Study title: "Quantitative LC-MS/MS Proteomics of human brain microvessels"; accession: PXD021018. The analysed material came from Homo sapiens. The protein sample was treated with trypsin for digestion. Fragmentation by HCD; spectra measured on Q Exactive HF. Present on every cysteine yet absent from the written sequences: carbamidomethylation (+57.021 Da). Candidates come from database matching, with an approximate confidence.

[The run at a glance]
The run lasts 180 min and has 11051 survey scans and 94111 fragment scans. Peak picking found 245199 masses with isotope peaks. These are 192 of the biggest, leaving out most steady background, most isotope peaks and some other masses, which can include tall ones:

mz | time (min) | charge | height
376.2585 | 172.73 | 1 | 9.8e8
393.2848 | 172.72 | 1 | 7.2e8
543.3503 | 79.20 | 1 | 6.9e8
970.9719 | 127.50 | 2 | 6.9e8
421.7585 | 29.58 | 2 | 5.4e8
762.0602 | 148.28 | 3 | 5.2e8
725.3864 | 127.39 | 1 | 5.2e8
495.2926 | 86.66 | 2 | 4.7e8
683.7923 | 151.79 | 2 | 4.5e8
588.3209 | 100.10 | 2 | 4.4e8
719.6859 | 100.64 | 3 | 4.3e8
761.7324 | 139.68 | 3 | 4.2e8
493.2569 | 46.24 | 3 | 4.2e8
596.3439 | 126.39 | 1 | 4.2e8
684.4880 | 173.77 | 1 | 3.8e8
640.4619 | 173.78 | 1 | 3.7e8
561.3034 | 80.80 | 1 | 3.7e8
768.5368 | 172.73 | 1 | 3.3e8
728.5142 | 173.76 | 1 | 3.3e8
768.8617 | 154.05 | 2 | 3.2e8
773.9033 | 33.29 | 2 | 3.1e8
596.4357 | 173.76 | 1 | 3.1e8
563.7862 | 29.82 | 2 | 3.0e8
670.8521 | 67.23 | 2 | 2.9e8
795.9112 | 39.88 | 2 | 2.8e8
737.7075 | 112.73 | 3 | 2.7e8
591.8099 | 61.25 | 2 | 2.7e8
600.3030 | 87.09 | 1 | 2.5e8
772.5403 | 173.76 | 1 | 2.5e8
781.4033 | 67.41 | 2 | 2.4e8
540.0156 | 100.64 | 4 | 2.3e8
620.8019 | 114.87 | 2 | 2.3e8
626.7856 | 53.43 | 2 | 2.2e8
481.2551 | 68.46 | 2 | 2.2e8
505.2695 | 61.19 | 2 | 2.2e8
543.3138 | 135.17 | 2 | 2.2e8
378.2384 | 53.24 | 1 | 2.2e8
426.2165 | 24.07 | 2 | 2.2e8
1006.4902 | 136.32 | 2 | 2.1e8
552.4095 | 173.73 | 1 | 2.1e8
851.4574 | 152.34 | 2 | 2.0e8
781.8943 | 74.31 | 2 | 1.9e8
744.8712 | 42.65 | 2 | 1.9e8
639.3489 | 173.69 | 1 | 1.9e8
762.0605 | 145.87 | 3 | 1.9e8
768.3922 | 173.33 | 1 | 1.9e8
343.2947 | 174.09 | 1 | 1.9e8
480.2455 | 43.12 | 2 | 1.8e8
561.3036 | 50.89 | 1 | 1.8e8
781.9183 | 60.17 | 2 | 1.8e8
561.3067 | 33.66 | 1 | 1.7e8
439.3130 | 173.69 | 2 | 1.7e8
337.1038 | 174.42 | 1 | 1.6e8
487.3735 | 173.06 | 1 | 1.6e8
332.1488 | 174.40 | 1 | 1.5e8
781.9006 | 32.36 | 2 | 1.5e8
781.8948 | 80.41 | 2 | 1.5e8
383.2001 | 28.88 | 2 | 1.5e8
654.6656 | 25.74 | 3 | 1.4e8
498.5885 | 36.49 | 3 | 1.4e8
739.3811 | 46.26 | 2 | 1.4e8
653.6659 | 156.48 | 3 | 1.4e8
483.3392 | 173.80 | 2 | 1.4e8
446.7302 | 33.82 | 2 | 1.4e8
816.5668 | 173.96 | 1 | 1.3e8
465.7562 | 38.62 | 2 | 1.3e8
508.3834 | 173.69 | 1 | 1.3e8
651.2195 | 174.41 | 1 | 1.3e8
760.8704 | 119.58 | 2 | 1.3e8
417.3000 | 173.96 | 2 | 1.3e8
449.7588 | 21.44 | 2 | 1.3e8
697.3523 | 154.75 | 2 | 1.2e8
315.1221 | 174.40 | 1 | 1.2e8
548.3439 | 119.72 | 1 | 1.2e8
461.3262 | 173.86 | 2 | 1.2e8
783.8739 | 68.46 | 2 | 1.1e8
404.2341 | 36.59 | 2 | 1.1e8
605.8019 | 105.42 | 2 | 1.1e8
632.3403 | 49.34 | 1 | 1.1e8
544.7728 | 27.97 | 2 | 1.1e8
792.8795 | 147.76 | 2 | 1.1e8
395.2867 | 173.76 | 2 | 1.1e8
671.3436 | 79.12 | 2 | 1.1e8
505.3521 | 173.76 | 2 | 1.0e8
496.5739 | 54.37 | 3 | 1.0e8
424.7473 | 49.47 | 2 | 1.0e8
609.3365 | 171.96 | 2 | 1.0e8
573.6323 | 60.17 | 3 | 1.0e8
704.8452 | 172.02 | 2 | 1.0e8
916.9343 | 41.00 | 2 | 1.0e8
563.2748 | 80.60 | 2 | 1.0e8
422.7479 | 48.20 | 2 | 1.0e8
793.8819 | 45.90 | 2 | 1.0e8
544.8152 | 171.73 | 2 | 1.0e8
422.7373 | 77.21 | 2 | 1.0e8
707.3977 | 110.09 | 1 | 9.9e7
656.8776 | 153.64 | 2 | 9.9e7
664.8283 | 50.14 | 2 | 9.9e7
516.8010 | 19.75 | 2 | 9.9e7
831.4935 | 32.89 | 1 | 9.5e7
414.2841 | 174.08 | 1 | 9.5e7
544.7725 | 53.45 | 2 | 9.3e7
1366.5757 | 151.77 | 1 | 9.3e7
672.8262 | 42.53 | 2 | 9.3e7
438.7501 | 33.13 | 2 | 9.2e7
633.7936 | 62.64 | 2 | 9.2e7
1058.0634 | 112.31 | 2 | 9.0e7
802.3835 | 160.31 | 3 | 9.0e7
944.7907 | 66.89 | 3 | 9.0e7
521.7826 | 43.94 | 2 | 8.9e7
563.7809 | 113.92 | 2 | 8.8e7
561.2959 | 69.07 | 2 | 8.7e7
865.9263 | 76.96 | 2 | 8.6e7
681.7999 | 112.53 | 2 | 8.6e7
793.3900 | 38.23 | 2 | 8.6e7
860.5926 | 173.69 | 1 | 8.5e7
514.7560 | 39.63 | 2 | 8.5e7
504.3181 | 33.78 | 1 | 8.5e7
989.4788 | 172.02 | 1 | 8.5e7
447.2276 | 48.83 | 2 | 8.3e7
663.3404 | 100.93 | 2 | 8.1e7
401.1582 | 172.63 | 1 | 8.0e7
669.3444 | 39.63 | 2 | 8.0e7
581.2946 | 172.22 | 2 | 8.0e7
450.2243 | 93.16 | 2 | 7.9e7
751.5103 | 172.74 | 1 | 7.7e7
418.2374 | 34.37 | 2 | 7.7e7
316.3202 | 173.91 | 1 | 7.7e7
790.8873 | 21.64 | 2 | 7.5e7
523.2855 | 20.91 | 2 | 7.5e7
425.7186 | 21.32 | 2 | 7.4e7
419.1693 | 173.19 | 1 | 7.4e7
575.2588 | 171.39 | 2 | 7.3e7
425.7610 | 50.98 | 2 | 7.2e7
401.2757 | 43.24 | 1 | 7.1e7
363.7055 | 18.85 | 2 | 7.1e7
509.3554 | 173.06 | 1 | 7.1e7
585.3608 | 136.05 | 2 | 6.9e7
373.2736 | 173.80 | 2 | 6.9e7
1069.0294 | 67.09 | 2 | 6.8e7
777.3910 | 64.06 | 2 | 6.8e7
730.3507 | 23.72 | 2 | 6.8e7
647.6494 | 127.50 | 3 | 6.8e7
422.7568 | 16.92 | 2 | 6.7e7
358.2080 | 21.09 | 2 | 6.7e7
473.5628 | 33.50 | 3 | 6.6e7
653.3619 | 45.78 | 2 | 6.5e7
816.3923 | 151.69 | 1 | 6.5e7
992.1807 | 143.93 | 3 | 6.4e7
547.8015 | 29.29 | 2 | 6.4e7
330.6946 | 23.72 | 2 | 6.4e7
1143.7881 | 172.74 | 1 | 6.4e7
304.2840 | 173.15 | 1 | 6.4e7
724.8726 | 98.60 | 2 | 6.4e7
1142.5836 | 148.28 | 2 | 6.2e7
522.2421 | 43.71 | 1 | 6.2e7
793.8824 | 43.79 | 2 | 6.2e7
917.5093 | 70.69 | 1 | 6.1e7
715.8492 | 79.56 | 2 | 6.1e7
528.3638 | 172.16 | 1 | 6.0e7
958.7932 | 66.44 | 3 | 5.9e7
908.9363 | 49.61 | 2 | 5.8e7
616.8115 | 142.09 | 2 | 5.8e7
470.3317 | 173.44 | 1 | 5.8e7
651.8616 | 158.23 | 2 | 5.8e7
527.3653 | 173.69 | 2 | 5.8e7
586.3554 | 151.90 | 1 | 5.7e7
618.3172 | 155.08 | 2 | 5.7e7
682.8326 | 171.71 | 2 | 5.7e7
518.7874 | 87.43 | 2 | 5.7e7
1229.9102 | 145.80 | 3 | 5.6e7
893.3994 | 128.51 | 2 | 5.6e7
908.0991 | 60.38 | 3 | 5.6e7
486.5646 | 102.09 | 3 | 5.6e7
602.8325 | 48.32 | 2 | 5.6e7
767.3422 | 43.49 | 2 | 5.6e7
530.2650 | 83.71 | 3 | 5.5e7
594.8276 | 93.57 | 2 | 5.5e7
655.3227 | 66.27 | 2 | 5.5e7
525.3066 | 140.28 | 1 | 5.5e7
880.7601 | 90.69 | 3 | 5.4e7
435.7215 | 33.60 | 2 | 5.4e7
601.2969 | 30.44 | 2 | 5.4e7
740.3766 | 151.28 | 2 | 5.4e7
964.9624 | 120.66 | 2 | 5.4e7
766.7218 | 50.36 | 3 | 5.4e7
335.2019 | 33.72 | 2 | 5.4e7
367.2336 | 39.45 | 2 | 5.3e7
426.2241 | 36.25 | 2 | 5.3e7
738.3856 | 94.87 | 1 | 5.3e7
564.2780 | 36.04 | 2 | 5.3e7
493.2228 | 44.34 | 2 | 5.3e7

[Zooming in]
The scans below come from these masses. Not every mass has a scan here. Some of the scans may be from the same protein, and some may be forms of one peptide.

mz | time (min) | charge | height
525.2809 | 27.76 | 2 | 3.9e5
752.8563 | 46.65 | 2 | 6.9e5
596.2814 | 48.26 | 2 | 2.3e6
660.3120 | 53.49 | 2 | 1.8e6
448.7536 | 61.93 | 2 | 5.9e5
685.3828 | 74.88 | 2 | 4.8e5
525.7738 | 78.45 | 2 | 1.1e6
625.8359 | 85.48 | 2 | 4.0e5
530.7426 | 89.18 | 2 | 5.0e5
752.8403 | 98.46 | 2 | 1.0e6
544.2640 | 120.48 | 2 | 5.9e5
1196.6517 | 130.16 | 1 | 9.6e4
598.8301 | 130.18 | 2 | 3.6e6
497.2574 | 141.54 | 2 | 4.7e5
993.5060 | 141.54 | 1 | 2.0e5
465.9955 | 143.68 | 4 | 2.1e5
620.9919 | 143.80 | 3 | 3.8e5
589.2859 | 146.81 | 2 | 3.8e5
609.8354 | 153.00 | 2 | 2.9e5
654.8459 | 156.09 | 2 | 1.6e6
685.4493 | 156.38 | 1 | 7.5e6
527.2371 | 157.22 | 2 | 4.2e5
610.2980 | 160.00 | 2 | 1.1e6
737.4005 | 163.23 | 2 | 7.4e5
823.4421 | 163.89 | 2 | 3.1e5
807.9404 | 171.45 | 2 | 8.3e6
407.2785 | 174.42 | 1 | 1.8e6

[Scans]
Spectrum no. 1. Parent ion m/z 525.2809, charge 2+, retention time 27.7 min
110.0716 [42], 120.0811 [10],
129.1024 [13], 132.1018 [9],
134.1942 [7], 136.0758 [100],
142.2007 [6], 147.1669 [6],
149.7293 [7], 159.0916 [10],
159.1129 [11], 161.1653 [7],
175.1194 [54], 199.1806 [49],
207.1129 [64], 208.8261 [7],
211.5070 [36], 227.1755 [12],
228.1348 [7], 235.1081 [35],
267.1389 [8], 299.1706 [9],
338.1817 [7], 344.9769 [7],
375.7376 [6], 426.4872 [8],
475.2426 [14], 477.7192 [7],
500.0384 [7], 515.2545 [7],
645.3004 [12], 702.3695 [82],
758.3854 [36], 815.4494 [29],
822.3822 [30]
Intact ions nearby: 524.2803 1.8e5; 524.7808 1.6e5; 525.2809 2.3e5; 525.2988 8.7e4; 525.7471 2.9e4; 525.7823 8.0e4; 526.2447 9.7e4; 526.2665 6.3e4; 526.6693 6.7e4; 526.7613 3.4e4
Labelled peaks:
* 175.12 = y1
* 338.18 = y2
* 475.24 = y3
* 702.37 = y6
* 815.45 = y7
* 235.11 = b2
* 207.11 = a2
* 228.13 = IGG internal
* 110.07 = imm H
* 136.08 = imm Y
Top candidate: AYIGGIHYR 99%
From: Plasma membrane calcium-transporting ATPase 4 (ATP2B4, P23634)

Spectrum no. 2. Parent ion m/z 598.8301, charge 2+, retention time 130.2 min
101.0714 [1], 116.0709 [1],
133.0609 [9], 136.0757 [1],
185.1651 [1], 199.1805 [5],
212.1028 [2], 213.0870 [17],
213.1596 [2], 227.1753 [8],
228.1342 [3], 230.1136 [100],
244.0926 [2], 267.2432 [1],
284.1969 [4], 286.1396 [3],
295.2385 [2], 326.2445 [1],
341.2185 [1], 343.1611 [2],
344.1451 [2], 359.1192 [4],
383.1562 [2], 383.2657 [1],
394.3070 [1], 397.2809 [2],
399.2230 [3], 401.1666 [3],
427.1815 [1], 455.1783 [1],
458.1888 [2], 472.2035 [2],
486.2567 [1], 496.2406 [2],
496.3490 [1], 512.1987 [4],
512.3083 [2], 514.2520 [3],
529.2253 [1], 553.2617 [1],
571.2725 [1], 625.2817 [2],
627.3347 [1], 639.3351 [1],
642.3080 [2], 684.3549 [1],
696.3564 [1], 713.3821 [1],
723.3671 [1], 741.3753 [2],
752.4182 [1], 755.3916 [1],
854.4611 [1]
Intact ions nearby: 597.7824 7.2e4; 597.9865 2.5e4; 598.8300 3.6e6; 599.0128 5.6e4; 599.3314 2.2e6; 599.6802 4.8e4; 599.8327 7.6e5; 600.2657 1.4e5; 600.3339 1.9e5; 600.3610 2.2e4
Labelled peaks:
* 133.06 = y1
* 230.11 = y2
* 227.18 = b2
* 326.24 = b3
* 684.35 = b6
* 854.46 = b8
* 212.10 = y2-H2O
* 213.09 = y2-NH3
* 199.18 = a2
* 185.17 = LV-CO internal
* 213.16 = LV internal
* 228.13 = VQ internal
* 244.09 = QD internal
* 284.20 = LGL internal
* 286.14 = DLG internal
* 341.22 = LVQ internal
* 343.16 = VQD internal
* 344.15 = DDL internal
* 359.12 = QDD internal
* 399.22 = DLGL internal
* 401.17 = DDLG internal
* 458.19 = VQDD internal
* 472.20 = QDDL internal
* 101.07 = imm Q
Top candidate: ILVQDDLGLPN 99%
From: Nidogen-1 (NID1, P14543)

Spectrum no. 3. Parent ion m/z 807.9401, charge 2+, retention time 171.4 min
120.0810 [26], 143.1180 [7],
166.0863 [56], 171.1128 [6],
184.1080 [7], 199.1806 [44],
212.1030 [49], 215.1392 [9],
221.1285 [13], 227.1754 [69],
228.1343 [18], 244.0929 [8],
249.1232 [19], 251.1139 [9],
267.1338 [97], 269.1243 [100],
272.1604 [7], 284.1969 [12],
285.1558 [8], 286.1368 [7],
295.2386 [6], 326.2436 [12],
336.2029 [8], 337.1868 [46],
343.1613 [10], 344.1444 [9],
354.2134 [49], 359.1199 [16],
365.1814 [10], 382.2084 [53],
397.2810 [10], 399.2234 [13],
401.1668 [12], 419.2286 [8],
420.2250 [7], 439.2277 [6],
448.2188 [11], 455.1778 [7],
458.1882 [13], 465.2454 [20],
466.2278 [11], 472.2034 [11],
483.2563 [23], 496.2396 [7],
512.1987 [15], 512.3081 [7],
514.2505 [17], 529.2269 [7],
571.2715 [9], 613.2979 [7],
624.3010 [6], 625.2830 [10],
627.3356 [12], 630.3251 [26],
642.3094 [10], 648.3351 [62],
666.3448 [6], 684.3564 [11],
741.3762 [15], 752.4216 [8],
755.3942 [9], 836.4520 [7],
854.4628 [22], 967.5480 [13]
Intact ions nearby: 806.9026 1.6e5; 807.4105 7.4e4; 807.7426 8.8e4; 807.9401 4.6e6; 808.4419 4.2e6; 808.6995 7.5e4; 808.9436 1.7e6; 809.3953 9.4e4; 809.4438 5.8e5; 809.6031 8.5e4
Compared with scan 2, the neutral mass is about 418.22 Da heavier. Shared peaks include scan 2's b2, b3, b6 and b8. Moved by the same mass: that scan's y2 to 648.34 (y6 here).
Labelled peaks:
* 166.09 = y1
* 267.13 = y2
* 648.34 = y6
* 227.18 = b2
* 326.24 = b3
* 684.36 = b6
* 854.46 = b8
* 967.55 = b9
* 249.12 = y2-H2O
* 419.23 = y4-H2O
* 630.33 = y6-H2O
* 666.34 = b6-H2O
* 836.45 = b8-H2O
* 199.18 = a2
* 269.12 = PNG internal
* 272.16 = GLT internal
* 284.20 = LGL internal
* 285.16 = NGL internal
* 343.16 = VQD internal
* 344.14 = DDL internal
* 359.12 = QDD internal
* 382.21 = GLPN internal
* 399.22 = DLGL internal
* 401.17 = DDLG internal
* 458.19 = VQDD internal
* 472.20 = QDDL internal
* 483.26 = PNGLT internal
* 120.08 = imm F
Top candidate: ILVQDDLGLPNGLTF 98%
From: Nidogen-1 (NID1, P14543)

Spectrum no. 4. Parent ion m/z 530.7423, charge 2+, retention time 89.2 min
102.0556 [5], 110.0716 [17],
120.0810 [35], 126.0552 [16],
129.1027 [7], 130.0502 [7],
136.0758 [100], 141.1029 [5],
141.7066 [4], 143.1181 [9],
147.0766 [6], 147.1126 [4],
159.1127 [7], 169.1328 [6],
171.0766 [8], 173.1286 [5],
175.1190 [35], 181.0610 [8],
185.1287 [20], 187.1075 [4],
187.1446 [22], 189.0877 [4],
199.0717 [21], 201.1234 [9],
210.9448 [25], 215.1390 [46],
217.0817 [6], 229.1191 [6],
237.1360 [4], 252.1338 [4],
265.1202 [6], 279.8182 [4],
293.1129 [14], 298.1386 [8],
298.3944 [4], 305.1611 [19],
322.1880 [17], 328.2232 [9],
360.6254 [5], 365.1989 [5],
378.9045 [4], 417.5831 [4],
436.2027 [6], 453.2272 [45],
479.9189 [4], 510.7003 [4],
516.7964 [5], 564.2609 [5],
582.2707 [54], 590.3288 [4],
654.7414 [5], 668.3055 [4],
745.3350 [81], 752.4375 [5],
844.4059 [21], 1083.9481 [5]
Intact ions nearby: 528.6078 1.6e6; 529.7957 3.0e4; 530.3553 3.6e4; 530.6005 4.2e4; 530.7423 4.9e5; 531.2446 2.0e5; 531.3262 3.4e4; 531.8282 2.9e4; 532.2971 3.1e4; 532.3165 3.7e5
Labelled peaks:
* 175.12 = y1
* 322.19 = y2
* 453.23 = y3
* 582.27 = y4
* 745.34 = y5
* 844.41 = y6
* 217.08 = b2
* 305.16 = y2-NH3
* 436.20 = y3-NH3
* 564.26 = y4-H2O
* 199.07 = b2-H2O
* 298.14 = b3-H2O
* 102.06 = a1
* 189.09 = a2
* 159.11 = SV-CO internal
* 187.11 = SV internal
* 265.12 = YE-CO internal
* 293.11 = YE internal
* 120.08 = imm F
* 136.08 = imm Y
Top candidate: ESVYEMFR 99%
From: DNA-dependent protein kinase catalytic subunit (PRKDC, P78527)

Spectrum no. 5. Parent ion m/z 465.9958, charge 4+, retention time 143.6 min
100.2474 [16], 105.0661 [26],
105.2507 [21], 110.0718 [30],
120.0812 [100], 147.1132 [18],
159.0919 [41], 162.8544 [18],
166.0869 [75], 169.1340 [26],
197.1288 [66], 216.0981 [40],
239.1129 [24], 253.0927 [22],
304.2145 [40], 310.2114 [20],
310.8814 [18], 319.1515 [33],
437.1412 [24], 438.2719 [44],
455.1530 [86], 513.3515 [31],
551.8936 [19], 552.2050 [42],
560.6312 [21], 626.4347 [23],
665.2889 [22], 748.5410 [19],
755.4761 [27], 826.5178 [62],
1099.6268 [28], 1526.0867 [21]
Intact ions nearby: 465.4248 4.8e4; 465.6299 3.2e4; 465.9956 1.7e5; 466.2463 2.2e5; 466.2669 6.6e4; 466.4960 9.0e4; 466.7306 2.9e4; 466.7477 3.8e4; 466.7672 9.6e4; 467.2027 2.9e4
Labelled peaks:
* 147.11 = y1
* 513.35 = y4
* 626.43 = y5
* 755.48 = y6
* 826.52 = y7
* 1099.63 = y9
* 455.15 = b4
* 552.21 = b5
* 665.29 = b6
* 437.14 = b4-H2O
* 110.07 = imm H
* 159.09 = imm W
Top candidate: DSHDPLPSWAELLRPK 98%
From: Pre-B-cell leukemia transcription factor-interacting protein 1 (PBXIP1, Q96AQ6)

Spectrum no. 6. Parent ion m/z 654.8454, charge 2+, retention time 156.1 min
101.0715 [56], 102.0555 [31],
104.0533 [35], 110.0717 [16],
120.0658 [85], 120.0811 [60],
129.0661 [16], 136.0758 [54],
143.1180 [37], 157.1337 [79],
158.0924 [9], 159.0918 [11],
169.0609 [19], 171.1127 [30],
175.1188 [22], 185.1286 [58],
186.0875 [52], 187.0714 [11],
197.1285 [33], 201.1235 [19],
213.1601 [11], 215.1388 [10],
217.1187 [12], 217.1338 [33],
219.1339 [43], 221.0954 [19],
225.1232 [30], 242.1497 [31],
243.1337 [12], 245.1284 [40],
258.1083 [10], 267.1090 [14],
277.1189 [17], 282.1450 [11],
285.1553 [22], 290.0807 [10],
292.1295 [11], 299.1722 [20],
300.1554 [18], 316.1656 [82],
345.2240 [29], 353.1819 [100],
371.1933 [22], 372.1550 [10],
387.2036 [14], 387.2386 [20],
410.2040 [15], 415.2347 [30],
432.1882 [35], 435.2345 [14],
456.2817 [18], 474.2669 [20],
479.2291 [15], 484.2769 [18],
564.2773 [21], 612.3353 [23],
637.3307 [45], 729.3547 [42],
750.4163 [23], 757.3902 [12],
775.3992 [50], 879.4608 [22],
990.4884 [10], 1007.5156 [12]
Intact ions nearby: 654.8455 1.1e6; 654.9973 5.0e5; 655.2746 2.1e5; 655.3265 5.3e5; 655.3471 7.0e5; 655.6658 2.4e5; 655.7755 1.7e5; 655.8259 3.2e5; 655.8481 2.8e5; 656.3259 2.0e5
Labelled peaks:
* 120.07 = y1
* 219.13 = y2
* 185.13 = b2
* 371.19 = b4
* 484.28 = b5
* 612.34 = b6
* 775.40 = b7
* 102.06 = y1-H2O
* 201.12 = y2-H2O
* 353.18 = b4-H2O
* 757.39 = b7-H2O
* 157.13 = a2
* 456.28 = a5
* 282.15 = LEG-H2O internal
* 299.17 = GLQ internal
* 300.16 = LEG internal
* 316.17 = PFA internal
* 415.23 = PFAV internal
* 479.23 = YPFA internal
* 101.07 = imm Q
* 120.08 = imm F
* 136.08 = imm Y
Top candidate: ALEGLQYPFAVT 99%
From: Nidogen-1 (NID1, P14543)

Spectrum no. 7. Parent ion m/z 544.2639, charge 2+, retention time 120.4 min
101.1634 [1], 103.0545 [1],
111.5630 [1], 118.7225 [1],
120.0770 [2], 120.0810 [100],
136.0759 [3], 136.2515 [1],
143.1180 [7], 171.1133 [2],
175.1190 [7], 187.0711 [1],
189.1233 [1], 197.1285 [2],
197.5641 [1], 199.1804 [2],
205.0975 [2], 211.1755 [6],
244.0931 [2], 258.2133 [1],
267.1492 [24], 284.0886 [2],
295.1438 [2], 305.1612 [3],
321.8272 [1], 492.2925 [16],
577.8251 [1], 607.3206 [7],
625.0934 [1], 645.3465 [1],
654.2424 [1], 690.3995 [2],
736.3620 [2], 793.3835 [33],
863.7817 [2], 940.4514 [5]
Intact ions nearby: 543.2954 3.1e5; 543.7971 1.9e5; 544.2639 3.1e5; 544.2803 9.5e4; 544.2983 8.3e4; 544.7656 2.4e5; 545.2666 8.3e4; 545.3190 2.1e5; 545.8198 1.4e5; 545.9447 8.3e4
Labelled peaks:
* 175.12 = y1
* 492.29 = y4
* 607.32 = y5
* 736.36 = y6
* 793.38 = y7
* 940.45 = y8
* 295.14 = b2
* 305.16 = y2-NH3
* 267.15 = a2
* 143.12 = GI-CO internal
* 171.11 = GI internal
* 187.07 = GE internal
* 205.10 = FG internal
* 120.08 = imm F
Top candidate: FFGEDGIFR 99%
From: Pre-B-cell leukemia transcription factor-interacting protein 1 (PBXIP1, Q96AQ6)

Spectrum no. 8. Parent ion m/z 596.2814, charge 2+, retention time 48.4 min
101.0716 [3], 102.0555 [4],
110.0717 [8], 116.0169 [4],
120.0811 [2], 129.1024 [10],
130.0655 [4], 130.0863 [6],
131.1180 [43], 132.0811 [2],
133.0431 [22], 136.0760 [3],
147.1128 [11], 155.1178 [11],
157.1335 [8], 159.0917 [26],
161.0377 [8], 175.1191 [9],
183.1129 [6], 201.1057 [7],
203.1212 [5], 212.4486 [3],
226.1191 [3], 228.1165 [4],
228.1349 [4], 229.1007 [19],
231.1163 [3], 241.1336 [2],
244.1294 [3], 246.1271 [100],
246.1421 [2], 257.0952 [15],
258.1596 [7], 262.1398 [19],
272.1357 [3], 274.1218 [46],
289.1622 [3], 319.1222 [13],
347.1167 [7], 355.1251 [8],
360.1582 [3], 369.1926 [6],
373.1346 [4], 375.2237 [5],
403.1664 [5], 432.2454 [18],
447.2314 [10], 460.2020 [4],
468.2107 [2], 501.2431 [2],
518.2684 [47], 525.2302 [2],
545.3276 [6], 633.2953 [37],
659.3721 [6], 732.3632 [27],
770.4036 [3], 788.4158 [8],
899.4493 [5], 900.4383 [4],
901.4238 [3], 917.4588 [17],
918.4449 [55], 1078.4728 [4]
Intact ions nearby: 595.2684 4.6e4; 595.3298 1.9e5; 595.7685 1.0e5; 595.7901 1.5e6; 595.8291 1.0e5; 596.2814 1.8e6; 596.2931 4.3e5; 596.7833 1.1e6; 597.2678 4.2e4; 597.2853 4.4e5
Labelled peaks:
* 175.12 = y1
* 289.16 = y2
* 447.23 = y4
* 518.27 = y5
* 633.30 = y6
* 732.36 = y7
* 918.44 = y8
* 1078.47 = y9
* 274.12 = b2
* 460.20 = b3
* 272.14 = y2-NH3
* 501.24 = y5-NH3
* 900.44 = y8-H2O
* 901.42 = y8-NH3
* 246.13 = a2
* 319.12 = CW-CO internal
* 347.12 = CW internal
* 133.04 = imm C(cam)
* 159.09 = imm W
Top candidate: LCWVDAGTNR 99%
From: Nidogen-1 (NID1, P14543)

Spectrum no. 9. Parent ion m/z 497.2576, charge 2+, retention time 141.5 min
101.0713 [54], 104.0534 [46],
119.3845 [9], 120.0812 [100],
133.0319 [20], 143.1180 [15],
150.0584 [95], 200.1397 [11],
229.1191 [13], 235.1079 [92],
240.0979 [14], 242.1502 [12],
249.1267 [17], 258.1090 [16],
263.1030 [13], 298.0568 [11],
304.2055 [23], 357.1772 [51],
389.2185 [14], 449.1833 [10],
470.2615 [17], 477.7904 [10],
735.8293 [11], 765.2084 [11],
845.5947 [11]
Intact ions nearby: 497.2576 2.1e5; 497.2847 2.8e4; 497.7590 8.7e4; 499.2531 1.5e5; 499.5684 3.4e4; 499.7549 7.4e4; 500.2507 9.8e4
Labelled peaks:
* 150.06 = y1
* 249.13 = y2
* 229.12 = b2
* 357.18 = b3
* 470.26 = b4
* 240.10 = EQ-H2O internal
* 242.15 = QL internal
* 258.11 = EQ internal
* 389.22 = QLF internal
* 101.07 = imm Q
* 104.05 = imm M
* 120.08 = imm F
Top candidate: VEQLFQVM 99%
From: DNA-dependent protein kinase catalytic subunit (PRKDC, P78527)

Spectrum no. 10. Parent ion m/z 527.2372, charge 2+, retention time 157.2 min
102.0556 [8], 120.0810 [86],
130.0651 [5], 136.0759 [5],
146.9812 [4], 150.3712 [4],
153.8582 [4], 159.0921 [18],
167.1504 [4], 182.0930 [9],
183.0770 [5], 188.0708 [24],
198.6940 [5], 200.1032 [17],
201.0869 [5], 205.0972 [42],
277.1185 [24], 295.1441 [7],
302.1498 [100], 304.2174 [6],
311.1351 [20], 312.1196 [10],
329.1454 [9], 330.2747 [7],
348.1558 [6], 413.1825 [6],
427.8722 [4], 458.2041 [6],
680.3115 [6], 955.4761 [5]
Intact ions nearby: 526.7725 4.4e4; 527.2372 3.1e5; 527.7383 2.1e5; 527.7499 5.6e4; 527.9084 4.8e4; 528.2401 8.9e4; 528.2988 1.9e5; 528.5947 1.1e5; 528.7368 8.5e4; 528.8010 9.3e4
Labelled peaks:
* 205.10 = y1
* 302.15 = y2
* 200.10 = b2
* 329.15 = b3
* 413.18 = y3-H2O
* 182.09 = b2-H2O
* 183.08 = b2-NH3
* 311.14 = b3-H2O
* 312.12 = b3-NH3
* 458.20 = b4-H2O
* 201.09 = AE internal
* 277.12 = EF internal
* 295.14 = FF internal
* 348.16 = AEF internal
* 102.06 = imm E
* 120.08 = imm F
* 159.09 = imm W
Top candidate: QAEFFEPW 98%
From: DNA-dependent protein kinase catalytic subunit (PRKDC, P78527)

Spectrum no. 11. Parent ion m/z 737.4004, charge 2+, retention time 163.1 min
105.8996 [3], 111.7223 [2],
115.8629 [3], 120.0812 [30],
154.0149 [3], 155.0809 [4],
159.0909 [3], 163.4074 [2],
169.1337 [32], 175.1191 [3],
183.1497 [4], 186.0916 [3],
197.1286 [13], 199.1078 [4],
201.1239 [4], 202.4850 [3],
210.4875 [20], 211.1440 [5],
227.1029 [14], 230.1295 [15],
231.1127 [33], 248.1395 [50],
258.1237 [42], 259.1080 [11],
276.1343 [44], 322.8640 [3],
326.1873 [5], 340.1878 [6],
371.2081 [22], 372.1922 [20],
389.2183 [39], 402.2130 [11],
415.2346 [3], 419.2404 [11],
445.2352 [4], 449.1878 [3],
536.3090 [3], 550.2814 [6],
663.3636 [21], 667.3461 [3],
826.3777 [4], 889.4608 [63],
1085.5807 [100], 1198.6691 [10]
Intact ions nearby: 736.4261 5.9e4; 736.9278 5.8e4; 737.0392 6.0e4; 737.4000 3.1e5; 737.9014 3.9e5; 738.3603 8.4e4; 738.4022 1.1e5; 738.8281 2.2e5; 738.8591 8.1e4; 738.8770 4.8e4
Labelled peaks:
* 175.12 = y1
* 419.24 = y3
* 550.28 = y4
* 663.36 = y5
* 889.46 = y7
* 445.24 = y7++
* 1085.58 = y9
* 1198.67 = y10
* 276.13 = b2
* 389.22 = b3
* 402.21 = y3-NH3
* 258.12 = b2-H2O
* 259.11 = b2-NH3
* 371.21 = b3-H2O
* 372.19 = b3-NH3
* 248.14 = a2
* 169.13 = PV-CO internal
* 183.15 = LP-CO internal
* 197.13 = PV internal
* 199.11 = PE-CO internal
* 211.14 = LP internal
* 227.10 = PE internal
* 340.19 = PEL internal
* 536.31 = PVPEL internal
* 667.35 = PVPELM internal
* 120.08 = imm F
Top candidate: QFLPVPELMPFR 99%
From: DNA-dependent protein kinase catalytic subunit (PRKDC, P78527)

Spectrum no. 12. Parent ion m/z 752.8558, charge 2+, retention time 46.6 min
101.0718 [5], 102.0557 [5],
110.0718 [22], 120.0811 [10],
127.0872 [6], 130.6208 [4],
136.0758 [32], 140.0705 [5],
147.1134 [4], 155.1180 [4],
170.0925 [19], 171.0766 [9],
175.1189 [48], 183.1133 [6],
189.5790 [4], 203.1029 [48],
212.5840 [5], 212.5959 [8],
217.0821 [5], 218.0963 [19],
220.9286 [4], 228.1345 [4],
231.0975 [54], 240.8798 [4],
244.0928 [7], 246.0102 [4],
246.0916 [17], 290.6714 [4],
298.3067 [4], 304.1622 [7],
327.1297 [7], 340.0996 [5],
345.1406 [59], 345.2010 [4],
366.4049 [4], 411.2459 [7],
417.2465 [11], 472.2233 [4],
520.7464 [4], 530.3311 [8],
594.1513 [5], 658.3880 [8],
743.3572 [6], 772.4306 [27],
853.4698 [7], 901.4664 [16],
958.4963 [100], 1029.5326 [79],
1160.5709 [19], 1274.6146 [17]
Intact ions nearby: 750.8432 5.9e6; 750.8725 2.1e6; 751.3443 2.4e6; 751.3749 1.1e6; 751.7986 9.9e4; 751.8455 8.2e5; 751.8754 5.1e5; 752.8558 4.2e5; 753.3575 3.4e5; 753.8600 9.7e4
Labelled peaks:
* 175.12 = y1
* 304.16 = y2
* 417.25 = y3
* 530.33 = y4
* 658.39 = y5
* 772.43 = y6
* 901.47 = y7
* 958.50 = y8
* 1029.53 = y9
* 1160.57 = y10
* 1274.61 = y11
* 231.10 = b2
* 345.14 = b3
* 327.13 = b3-H2O
* 203.10 = a2
* 218.10 = NM-CO internal
* 244.09 = EN internal
* 246.09 = NM internal
* 101.07 = imm Q
* 102.06 = imm E
Top candidate: TENMAGENQLLER 99%
From: DNA-dependent protein kinase catalytic subunit (PRKDC, P78527)

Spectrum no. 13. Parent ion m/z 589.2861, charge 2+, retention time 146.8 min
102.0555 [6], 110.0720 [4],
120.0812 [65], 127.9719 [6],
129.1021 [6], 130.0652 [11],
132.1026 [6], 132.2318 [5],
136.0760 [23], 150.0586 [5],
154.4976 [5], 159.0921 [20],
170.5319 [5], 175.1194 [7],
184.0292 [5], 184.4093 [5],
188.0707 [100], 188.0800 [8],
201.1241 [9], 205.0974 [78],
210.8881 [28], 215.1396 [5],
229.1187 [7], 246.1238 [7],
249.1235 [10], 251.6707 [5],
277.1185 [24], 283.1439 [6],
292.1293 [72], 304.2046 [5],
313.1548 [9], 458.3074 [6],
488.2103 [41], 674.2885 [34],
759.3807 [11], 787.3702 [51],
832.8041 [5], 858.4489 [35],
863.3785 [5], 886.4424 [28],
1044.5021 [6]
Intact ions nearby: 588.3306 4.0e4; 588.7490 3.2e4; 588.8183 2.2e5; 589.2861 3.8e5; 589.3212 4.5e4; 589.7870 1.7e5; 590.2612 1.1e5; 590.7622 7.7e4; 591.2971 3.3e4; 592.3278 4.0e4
Labelled peaks:
* 205.10 = y1
* 292.13 = y2
* 488.21 = b4
* 674.29 = b5
* 787.37 = b6
* 886.44 = b7
* 759.38 = a6
* 858.45 = a7
* 159.09 = imm W
Top candidate: TRDDWLVSW 99%
From: DNA-dependent protein kinase catalytic subunit (PRKDC, P78527)

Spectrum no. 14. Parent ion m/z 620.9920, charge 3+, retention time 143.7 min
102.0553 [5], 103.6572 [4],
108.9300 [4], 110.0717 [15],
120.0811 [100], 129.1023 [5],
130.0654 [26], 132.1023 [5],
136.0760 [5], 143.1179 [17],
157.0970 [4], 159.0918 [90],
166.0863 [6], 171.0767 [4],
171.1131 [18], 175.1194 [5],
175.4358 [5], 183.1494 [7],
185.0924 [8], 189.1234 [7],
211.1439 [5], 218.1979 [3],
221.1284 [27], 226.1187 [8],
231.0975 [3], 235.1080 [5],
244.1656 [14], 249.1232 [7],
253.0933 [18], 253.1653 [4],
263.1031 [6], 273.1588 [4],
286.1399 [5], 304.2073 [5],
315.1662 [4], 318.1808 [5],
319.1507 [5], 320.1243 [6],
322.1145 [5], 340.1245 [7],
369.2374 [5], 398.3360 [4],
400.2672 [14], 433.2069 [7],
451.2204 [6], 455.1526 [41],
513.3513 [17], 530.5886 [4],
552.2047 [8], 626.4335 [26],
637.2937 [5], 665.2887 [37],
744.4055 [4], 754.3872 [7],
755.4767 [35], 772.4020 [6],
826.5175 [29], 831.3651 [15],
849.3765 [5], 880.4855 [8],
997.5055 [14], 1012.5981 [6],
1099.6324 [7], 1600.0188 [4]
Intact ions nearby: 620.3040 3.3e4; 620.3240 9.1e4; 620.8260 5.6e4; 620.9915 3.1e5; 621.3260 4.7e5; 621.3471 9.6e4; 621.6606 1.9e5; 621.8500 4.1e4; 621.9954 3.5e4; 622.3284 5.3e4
Same neutral mass as scan 5, at another charge and at about the same time. Shared peaks include that scan's b4, b5, b6, y4, y5, y6, y7 and y9.
Labelled peaks:
* 244.17 = y2
* 400.27 = y3
* 513.35 = y4
* 626.43 = y5
* 755.48 = y6
* 826.52 = y7
* 1012.60 = y8
* 1099.63 = y9
* 340.12 = b3
* 455.15 = b4
* 552.20 = b5
* 665.29 = b6
* 849.38 = b8
* 129.10 = y1-H2O
* 369.24 = y6-H2O++
* 322.11 = b3-H2O
* 831.37 = b8-H2O
* 637.29 = a6
* 157.10 = PS-CO internal
* 183.15 = PL-CO internal
* 185.09 = PS internal
* 211.14 = PL internal
* 253.09 = HD internal
* 102.06 = imm E
* 110.07 = imm H
* 159.09 = imm W
Top candidate: DSHDPLPSWAELLRPK 99%
From: Pre-B-cell leukemia transcription factor-interacting protein 1 (PBXIP1, Q96AQ6)

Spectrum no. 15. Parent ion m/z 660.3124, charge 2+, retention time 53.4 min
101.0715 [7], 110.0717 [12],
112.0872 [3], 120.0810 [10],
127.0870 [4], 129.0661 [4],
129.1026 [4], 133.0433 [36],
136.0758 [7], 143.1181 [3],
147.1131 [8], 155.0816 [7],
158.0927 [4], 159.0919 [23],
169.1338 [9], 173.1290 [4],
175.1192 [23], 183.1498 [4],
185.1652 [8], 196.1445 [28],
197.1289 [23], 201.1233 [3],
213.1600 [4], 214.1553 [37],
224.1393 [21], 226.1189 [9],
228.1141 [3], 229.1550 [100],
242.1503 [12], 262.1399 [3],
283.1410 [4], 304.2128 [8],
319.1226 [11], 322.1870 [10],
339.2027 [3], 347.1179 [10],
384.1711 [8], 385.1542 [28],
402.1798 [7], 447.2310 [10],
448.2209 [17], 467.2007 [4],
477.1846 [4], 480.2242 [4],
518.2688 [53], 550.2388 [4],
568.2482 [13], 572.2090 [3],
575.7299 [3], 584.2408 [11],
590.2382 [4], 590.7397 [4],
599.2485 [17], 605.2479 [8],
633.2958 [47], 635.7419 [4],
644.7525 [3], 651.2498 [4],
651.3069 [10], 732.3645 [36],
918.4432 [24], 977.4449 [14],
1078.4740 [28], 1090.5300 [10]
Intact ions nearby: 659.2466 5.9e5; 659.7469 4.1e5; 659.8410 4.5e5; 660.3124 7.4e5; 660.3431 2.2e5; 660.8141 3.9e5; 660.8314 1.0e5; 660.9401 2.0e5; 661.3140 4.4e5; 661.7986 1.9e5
Against scan 8, the neutral mass is about 128.06 Da heavier. Recurring here: that scan's y1, y4, y5, y6, y7, y8 and y9. Moved by the same mass: that scan's b2 to 402.18 (b3 here).
Labelled peaks:
* 175.12 = y1
* 447.23 = y4
* 518.27 = y5
* 633.30 = y6
* 732.36 = y7
* 918.44 = y8
* 1078.47 = y9
* 242.15 = b2
* 402.18 = b3
* 158.09 = y1-NH3
* 224.14 = b2-H2O
* 384.17 = b3-H2O
* 385.15 = b3-NH3
* 101.07 = a1
* 214.16 = a2
* 651.31 = prec-H2O++
* 129.07 = AG internal
* 319.12 = CW-CO internal
* 347.12 = CW internal
* 112.09 = imm R-NH3
* 133.04 = imm C(cam)
* 159.09 = imm W
Top candidate: QLCWVDAGTNR 99%
From: Nidogen-1 (NID1, P14543)

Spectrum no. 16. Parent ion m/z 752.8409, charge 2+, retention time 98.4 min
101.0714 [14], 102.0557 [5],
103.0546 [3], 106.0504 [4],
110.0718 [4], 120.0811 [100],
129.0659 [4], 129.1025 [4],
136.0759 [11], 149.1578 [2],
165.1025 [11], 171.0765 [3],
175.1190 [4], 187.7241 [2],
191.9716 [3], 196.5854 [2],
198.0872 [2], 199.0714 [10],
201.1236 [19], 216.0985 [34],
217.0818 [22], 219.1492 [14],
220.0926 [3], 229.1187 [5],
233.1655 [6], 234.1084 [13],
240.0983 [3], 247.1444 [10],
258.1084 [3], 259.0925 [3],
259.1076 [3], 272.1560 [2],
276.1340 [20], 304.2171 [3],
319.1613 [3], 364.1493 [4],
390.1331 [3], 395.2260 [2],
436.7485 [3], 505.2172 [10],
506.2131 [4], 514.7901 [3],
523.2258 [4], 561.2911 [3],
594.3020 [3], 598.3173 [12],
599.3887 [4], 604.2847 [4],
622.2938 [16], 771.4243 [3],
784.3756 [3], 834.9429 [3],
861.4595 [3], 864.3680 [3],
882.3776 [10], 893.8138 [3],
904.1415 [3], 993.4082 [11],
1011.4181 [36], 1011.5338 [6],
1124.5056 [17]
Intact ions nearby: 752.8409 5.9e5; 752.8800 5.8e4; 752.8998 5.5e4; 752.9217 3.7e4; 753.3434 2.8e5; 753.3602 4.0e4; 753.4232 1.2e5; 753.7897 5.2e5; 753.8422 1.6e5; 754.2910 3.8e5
Labelled peaks:
* 106.05 = y1
* 234.11 = y2
* 258.11 = b2
* 523.23 = b4
* 622.29 = b5
* 882.38 = b7
* 1011.42 = b8
* 506.21 = b8++
* 1124.51 = b9
* 216.10 = y2-H2O
* 217.08 = y2-NH3
* 364.15 = y3-NH3
* 240.10 = b2-H2O
* 505.22 = b4-H2O
* 604.28 = b5-H2O
* 864.37 = b7-H2O
* 993.41 = b8-H2O
* 102.06 = a1
* 594.30 = a5
* 259.09 = EE internal
* 276.13 = FQ internal
* 390.13 = MEE internal
* 101.07 = imm Q
* 110.07 = imm H
* 120.08 = imm F
Top candidate: EQQHVMEELFQS 99%
From: DNA-dependent protein kinase catalytic subunit (PRKDC, P78527)

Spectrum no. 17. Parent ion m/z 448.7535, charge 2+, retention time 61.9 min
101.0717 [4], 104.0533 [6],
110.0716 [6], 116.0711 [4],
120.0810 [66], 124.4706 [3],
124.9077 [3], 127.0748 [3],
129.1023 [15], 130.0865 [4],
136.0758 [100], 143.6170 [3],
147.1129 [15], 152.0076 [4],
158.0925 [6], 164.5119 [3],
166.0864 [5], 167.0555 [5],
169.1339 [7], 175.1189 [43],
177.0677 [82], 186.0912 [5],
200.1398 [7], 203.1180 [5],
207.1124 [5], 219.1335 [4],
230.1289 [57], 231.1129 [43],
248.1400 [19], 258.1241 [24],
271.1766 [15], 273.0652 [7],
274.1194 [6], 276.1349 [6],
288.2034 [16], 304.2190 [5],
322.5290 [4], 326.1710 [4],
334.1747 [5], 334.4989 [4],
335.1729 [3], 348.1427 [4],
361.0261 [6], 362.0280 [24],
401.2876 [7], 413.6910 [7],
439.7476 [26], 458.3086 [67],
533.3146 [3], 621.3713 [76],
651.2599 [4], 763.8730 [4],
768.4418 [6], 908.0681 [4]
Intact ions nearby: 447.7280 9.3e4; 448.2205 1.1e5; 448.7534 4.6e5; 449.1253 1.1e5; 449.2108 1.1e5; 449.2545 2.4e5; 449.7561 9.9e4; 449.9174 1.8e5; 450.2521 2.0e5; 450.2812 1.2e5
Labelled peaks:
* 175.12 = y1
* 288.20 = y2
* 401.29 = y3
* 458.31 = y4
* 621.37 = y5
* 768.44 = y6
* 276.13 = b2
* 158.09 = y1-NH3
* 271.18 = y2-NH3
* 258.12 = b2-H2O
* 101.07 = a1
* 248.14 = a2
* 439.75 = prec-H2O++
* 334.17 = YGI internal
* 120.08 = imm F
* 136.08 = imm Y
Top candidate: QFYGIIR 99%
From: DNA-dependent protein kinase catalytic subunit (PRKDC, P78527)

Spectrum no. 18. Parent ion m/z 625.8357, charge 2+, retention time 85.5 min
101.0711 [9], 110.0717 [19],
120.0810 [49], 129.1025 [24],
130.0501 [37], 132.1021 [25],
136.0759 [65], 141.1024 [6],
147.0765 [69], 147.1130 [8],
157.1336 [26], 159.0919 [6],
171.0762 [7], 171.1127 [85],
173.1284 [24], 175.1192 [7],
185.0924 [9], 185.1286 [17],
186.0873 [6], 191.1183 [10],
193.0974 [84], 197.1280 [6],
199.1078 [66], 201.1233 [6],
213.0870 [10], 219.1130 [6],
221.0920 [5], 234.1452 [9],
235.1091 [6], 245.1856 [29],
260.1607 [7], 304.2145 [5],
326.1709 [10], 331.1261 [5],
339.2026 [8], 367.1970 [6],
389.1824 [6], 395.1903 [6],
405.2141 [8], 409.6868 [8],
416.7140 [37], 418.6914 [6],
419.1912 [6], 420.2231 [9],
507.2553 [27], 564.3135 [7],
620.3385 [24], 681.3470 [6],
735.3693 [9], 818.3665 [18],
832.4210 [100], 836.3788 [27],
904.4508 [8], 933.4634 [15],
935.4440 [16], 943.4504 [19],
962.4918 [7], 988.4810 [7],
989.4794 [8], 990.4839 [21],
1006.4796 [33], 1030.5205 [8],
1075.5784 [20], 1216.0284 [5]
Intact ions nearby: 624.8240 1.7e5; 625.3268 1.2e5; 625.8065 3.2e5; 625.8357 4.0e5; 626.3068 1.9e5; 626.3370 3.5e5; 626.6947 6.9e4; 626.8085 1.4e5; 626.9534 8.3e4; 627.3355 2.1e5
Labelled peaks:
* 132.10 = y1
* 245.19 = y2
* 405.21 = b3
* 836.38 = b7
* 418.69 = b7++
* 935.44 = b8
* 1006.48 = b9
* 818.37 = b7-H2O
* 409.69 = b7-H2O++
* 988.48 = b9-H2O
* 101.07 = imm Q
* 120.08 = imm F
* 419.19 = b7++ isotope
* 989.48 = b9-H2O isotope
Top candidate: KFESQDTVALL 99%
From: DNA-dependent protein kinase catalytic subunit (PRKDC, P78527)

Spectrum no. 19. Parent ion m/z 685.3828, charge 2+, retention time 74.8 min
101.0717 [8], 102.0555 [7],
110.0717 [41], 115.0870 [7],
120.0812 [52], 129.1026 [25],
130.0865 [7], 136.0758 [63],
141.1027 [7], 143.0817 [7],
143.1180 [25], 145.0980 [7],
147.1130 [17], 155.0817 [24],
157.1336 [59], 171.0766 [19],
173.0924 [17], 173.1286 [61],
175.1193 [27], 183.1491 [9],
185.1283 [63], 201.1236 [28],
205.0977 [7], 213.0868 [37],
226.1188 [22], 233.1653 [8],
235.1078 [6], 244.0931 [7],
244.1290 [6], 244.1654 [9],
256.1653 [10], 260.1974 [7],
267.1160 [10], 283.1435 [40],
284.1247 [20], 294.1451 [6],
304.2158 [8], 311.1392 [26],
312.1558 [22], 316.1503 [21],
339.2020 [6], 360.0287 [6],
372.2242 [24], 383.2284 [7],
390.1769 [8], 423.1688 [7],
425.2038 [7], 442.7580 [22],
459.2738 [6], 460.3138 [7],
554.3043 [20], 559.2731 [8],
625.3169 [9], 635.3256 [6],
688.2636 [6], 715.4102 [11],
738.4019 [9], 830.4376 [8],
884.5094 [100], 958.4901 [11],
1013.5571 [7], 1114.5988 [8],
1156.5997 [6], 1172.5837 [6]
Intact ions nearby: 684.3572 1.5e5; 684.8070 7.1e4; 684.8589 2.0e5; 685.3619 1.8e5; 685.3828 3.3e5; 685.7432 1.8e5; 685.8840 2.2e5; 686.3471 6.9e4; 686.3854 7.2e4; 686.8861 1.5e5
Labelled peaks:
* 147.11 = y1
* 260.20 = y2
* 460.31 = y4
* 884.51 = y8
* 442.76 = y8++
* 1013.56 = y9
* 1114.60 = y10
* 185.13 = b2
* 256.17 = b3
* 129.10 = y1-H2O
* 130.09 = y1-NH3
* 339.20 = b4-H2O
* 157.13 = a2
* 425.20 = TEPP internal
* 625.32 = PPTESL internal
* 102.06 = imm E
Top candidate: ALATEPPTESLLK 99%
From: Plasma membrane calcium-transporting ATPase 4 (ATP2B4, P23634)

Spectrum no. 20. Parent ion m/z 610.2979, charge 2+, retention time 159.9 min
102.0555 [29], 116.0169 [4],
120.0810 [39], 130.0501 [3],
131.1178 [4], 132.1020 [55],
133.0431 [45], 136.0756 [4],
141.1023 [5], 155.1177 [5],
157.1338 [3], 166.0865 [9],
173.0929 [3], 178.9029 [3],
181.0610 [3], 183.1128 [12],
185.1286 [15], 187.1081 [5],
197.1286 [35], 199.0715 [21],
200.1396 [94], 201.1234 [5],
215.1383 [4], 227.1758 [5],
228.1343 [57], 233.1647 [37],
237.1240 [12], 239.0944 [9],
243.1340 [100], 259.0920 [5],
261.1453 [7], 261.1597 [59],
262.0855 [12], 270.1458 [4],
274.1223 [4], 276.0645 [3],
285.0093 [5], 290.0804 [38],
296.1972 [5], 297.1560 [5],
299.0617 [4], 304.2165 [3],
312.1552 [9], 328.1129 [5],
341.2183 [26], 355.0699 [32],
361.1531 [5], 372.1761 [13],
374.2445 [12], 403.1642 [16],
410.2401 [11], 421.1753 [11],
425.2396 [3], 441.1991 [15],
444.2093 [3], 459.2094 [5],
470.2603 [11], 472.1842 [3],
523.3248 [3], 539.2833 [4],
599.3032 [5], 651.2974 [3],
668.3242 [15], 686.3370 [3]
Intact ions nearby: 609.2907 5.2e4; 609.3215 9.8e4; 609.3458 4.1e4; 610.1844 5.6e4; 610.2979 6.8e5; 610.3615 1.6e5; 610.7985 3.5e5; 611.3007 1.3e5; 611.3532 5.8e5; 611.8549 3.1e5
Labelled peaks:
* 132.10 = y1
* 261.15 = y2
* 421.18 = y3
* 228.13 = b2
* 341.22 = b3
* 470.26 = b4
* 599.30 = b5
* 686.34 = b6
* 243.13 = y2-H2O
* 403.16 = y3-H2O
* 668.32 = b6-H2O
* 200.14 = a2
* 183.11 = SL-H2O internal
* 201.12 = SL internal
* 227.18 = IL internal
* 259.09 = EE internal
* 262.09 = CE-CO internal
* 274.12 = LC internal
* 290.08 = CE internal
* 361.15 = SLC internal
* 372.18 = LEE internal
* 459.21 = LEES internal
* 102.06 = imm E
* 133.04 = imm C(cam)
Top candidate: NILEESLCEL 99%
From: DNA-dependent protein kinase catalytic subunit (PRKDC, P78527)

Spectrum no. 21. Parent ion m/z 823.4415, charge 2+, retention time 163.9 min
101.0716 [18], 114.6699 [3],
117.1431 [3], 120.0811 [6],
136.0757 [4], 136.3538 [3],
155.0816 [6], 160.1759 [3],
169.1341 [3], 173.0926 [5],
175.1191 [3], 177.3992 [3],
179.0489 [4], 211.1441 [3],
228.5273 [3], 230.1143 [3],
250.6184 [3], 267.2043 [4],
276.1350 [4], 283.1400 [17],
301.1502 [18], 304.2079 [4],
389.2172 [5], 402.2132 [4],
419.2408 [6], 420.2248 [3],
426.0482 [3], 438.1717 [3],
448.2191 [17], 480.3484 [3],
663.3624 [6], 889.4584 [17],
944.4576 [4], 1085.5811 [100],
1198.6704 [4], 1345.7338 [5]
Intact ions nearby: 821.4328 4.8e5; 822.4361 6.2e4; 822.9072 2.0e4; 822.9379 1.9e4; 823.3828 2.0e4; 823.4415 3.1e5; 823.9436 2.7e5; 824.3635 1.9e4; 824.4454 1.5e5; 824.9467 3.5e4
Relative to scan 11, the neutral mass is about 172.08 Da heavier. Shared peaks include that scan's y1, y3, y5, y7, y9 and y10. Moved by the same mass: that scan's b2 to 448.22 (b4 here).
Labelled peaks:
* 175.12 = y1
* 419.24 = y3
* 663.36 = y5
* 889.46 = y7
* 1085.58 = y9
* 1198.67 = y10
* 1345.73 = y11
* 173.09 = b2
* 301.15 = b3
* 448.22 = b4
* 402.21 = y3-NH3
* 155.08 = b2-H2O
* 283.14 = b3-H2O
* 420.22 = a4
* 211.14 = LP internal
* 230.11 = TQ internal
* 276.14 = QF internal
* 389.22 = QFL internal
* 101.07 = imm Q
* 120.08 = imm F
Top candidate: ATQFLPVPELMPFR 99%
From: DNA-dependent protein kinase catalytic subunit (PRKDC, P78527)

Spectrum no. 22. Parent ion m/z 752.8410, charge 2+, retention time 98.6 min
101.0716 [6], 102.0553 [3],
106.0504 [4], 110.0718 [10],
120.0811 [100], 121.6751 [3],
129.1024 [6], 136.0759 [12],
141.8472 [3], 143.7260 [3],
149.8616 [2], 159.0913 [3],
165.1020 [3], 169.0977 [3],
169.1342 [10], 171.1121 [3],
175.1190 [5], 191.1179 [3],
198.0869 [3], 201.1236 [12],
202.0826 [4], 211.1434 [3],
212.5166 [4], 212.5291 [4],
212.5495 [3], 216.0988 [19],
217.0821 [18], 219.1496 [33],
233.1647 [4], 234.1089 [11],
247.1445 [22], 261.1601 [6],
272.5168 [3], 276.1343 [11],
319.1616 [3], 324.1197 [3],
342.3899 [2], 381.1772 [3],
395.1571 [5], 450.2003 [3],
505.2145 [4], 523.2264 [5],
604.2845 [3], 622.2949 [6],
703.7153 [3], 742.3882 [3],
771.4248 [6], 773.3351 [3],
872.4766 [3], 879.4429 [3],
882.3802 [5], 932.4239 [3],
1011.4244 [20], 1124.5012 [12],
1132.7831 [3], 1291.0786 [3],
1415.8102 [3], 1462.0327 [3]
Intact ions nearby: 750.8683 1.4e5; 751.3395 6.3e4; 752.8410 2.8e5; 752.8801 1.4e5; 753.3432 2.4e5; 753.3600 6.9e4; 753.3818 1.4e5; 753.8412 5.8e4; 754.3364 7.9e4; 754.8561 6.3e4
The same precursor as scan 16 and at about the same time. Recurring here: that scan's b4, b5, b7, b8, b9, y1 and y2.
Labelled peaks:
* 106.05 = y1
* 234.11 = y2
* 381.18 = y3
* 523.23 = b4
* 622.29 = b5
* 882.38 = b7
* 1011.42 = b8
* 1124.50 = b9
* 216.10 = y2-H2O
* 217.08 = y2-NH3
* 505.21 = b4-H2O
* 604.28 = b5-H2O
* 102.06 = a1
* 233.16 = LF-CO internal
* 261.16 = LF internal
* 276.13 = FQ internal
* 101.07 = imm Q
* 110.07 = imm H
* 120.08 = imm F
Top candidate: EQQHVMEELFQS 99%
From: DNA-dependent protein kinase catalytic subunit (PRKDC, P78527)

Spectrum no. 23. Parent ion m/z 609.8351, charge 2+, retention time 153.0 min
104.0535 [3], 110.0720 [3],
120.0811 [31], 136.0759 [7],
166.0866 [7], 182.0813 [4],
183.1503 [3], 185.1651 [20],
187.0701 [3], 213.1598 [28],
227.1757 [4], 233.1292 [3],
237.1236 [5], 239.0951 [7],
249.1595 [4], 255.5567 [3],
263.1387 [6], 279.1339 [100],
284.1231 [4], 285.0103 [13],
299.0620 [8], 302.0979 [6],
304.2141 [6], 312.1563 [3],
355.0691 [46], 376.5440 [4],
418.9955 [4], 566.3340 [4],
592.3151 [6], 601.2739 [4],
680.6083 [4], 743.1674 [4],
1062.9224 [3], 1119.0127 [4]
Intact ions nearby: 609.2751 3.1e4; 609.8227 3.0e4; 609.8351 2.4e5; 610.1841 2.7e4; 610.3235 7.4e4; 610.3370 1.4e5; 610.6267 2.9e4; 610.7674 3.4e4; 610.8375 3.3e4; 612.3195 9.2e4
Labelled peaks:
* 182.08 = y1
* 279.13 = y2
* 213.16 = b2
* 185.17 = a2
* 187.07 = GE internal
* 227.18 = LL internal
* 302.10 = DGE internal
* 136.08 = imm Y
Top candidate: VLLLDGEVTPY 40%
From: Plasma membrane calcium-transporting ATPase 4 (ATP2B4, P23634), if the peptide is right

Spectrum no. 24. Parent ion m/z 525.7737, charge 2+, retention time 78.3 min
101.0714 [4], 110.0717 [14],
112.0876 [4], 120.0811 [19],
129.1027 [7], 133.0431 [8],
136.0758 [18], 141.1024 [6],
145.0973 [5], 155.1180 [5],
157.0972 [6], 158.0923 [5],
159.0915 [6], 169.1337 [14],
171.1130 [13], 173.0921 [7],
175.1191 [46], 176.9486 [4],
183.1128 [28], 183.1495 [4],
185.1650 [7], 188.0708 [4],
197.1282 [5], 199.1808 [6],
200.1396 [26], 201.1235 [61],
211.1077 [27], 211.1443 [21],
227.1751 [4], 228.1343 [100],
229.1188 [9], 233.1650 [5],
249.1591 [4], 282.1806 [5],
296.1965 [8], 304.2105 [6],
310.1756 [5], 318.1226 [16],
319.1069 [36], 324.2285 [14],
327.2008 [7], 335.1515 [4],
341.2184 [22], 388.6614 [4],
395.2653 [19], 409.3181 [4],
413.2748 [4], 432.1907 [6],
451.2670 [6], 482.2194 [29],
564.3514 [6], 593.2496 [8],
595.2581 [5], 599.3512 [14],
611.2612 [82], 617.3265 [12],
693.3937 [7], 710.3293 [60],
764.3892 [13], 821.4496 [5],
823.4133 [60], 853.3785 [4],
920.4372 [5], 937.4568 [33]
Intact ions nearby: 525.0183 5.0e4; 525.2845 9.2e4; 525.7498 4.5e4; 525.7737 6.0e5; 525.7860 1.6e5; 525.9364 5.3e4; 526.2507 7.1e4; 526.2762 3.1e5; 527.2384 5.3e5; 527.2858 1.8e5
Labelled peaks:
* 175.12 = y1
* 335.15 = y2
* 482.22 = y3
* 611.26 = y4
* 710.33 = y5
* 823.41 = y6
* 937.46 = y7
* 228.13 = b2
* 341.22 = b3
* 158.09 = y1-NH3
* 318.12 = y2-NH3
* 593.25 = y4-H2O
* 920.44 = y7-NH3
* 211.11 = b2-NH3
* 200.14 = a2
* 201.12 = VE-CO internal
* 229.12 = VE internal
* 327.20 = NLV internal
* 112.09 = imm R-NH3
* 120.08 = imm F
* 133.04 = imm C(cam)
Top candidate: INLVEFCR 99%
From: DNA-dependent protein kinase catalytic subunit (PRKDC, P78527)

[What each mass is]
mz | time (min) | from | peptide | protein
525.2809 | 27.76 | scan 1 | AYIGGIHYR | ATP2B4
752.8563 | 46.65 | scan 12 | TENMAGENQLLER | PRKDC
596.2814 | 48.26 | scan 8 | LCWVDAGTNR | NID1
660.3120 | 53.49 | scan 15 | QLCWVDAGTNR | NID1
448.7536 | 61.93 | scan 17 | QFYGIIR | PRKDC
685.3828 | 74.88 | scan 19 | ALATEPPTESLLK | ATP2B4
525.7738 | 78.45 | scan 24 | INLVEFCR | PRKDC
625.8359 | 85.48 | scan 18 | KFESQDTVALL | PRKDC
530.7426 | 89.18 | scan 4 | ESVYEMFR | PRKDC
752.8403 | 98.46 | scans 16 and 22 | EQQHVMEELFQS | PRKDC
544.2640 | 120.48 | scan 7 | FFGEDGIFR | PBXIP1
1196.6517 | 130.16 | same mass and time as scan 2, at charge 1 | ILVQDDLGLPN | NID1
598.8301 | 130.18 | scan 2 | ILVQDDLGLPN | NID1
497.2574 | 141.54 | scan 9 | VEQLFQVM | PRKDC
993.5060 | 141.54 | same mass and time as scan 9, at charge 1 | VEQLFQVM | PRKDC
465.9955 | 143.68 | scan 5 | DSHDPLPSWAELLRPK | PBXIP1
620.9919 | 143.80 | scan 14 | DSHDPLPSWAELLRPK | PBXIP1
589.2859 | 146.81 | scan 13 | TRDDWLVSW | PRKDC
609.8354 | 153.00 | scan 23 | VLLLDGEVTPY (only a guess) | ATP2B4, if the peptide is right
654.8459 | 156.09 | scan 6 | ALEGLQYPFAVT | NID1
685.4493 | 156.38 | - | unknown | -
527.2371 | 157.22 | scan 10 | QAEFFEPW | PRKDC
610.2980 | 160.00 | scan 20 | NILEESLCEL | PRKDC
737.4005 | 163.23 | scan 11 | QFLPVPELMPFR | PRKDC
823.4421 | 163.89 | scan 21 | ATQFLPVPELMPFR | PRKDC
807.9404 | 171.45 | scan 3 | ILVQDDLGLPNGLTF | NID1
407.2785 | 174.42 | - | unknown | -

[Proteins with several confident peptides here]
- Scans 1 and 19: 2 peptides of Plasma membrane calcium-transporting ATPase 4 (ATP2B4, P23634). These scans cover residues 480-488 and 889-901 of its 1241 residues. Scan 23 may belong here too.
- Scans 2, 3, 6, 8 and 15: 5 peptides of Nidogen-1 (NID1, P14543). These scans cover residues 1102-1116, 1122-1132 and 1146-1157 of its 1247 residues.
- Scans 4, 9, 10, 11, 12, 13, 16, 17, 18, 20, 21, 22 and 24: 12 peptides of DNA-dependent protein kinase catalytic subunit (PRKDC, P78527). These scans cover residues 344-350, 624-631, 638-645, 1000-1010, 1769-1780, 1799-1806, 1924-1936, 2335-2344, 3268-3276, 3764-3771 and 3949-3962 of its 4128 residues.
- Scans 5, 7 and 14: 2 peptides of Pre-B-cell leukemia transcription factor-interacting protein 1 (PBXIP1, Q96AQ6). These scans cover residues 566-581 and 642-650 of its 731 residues.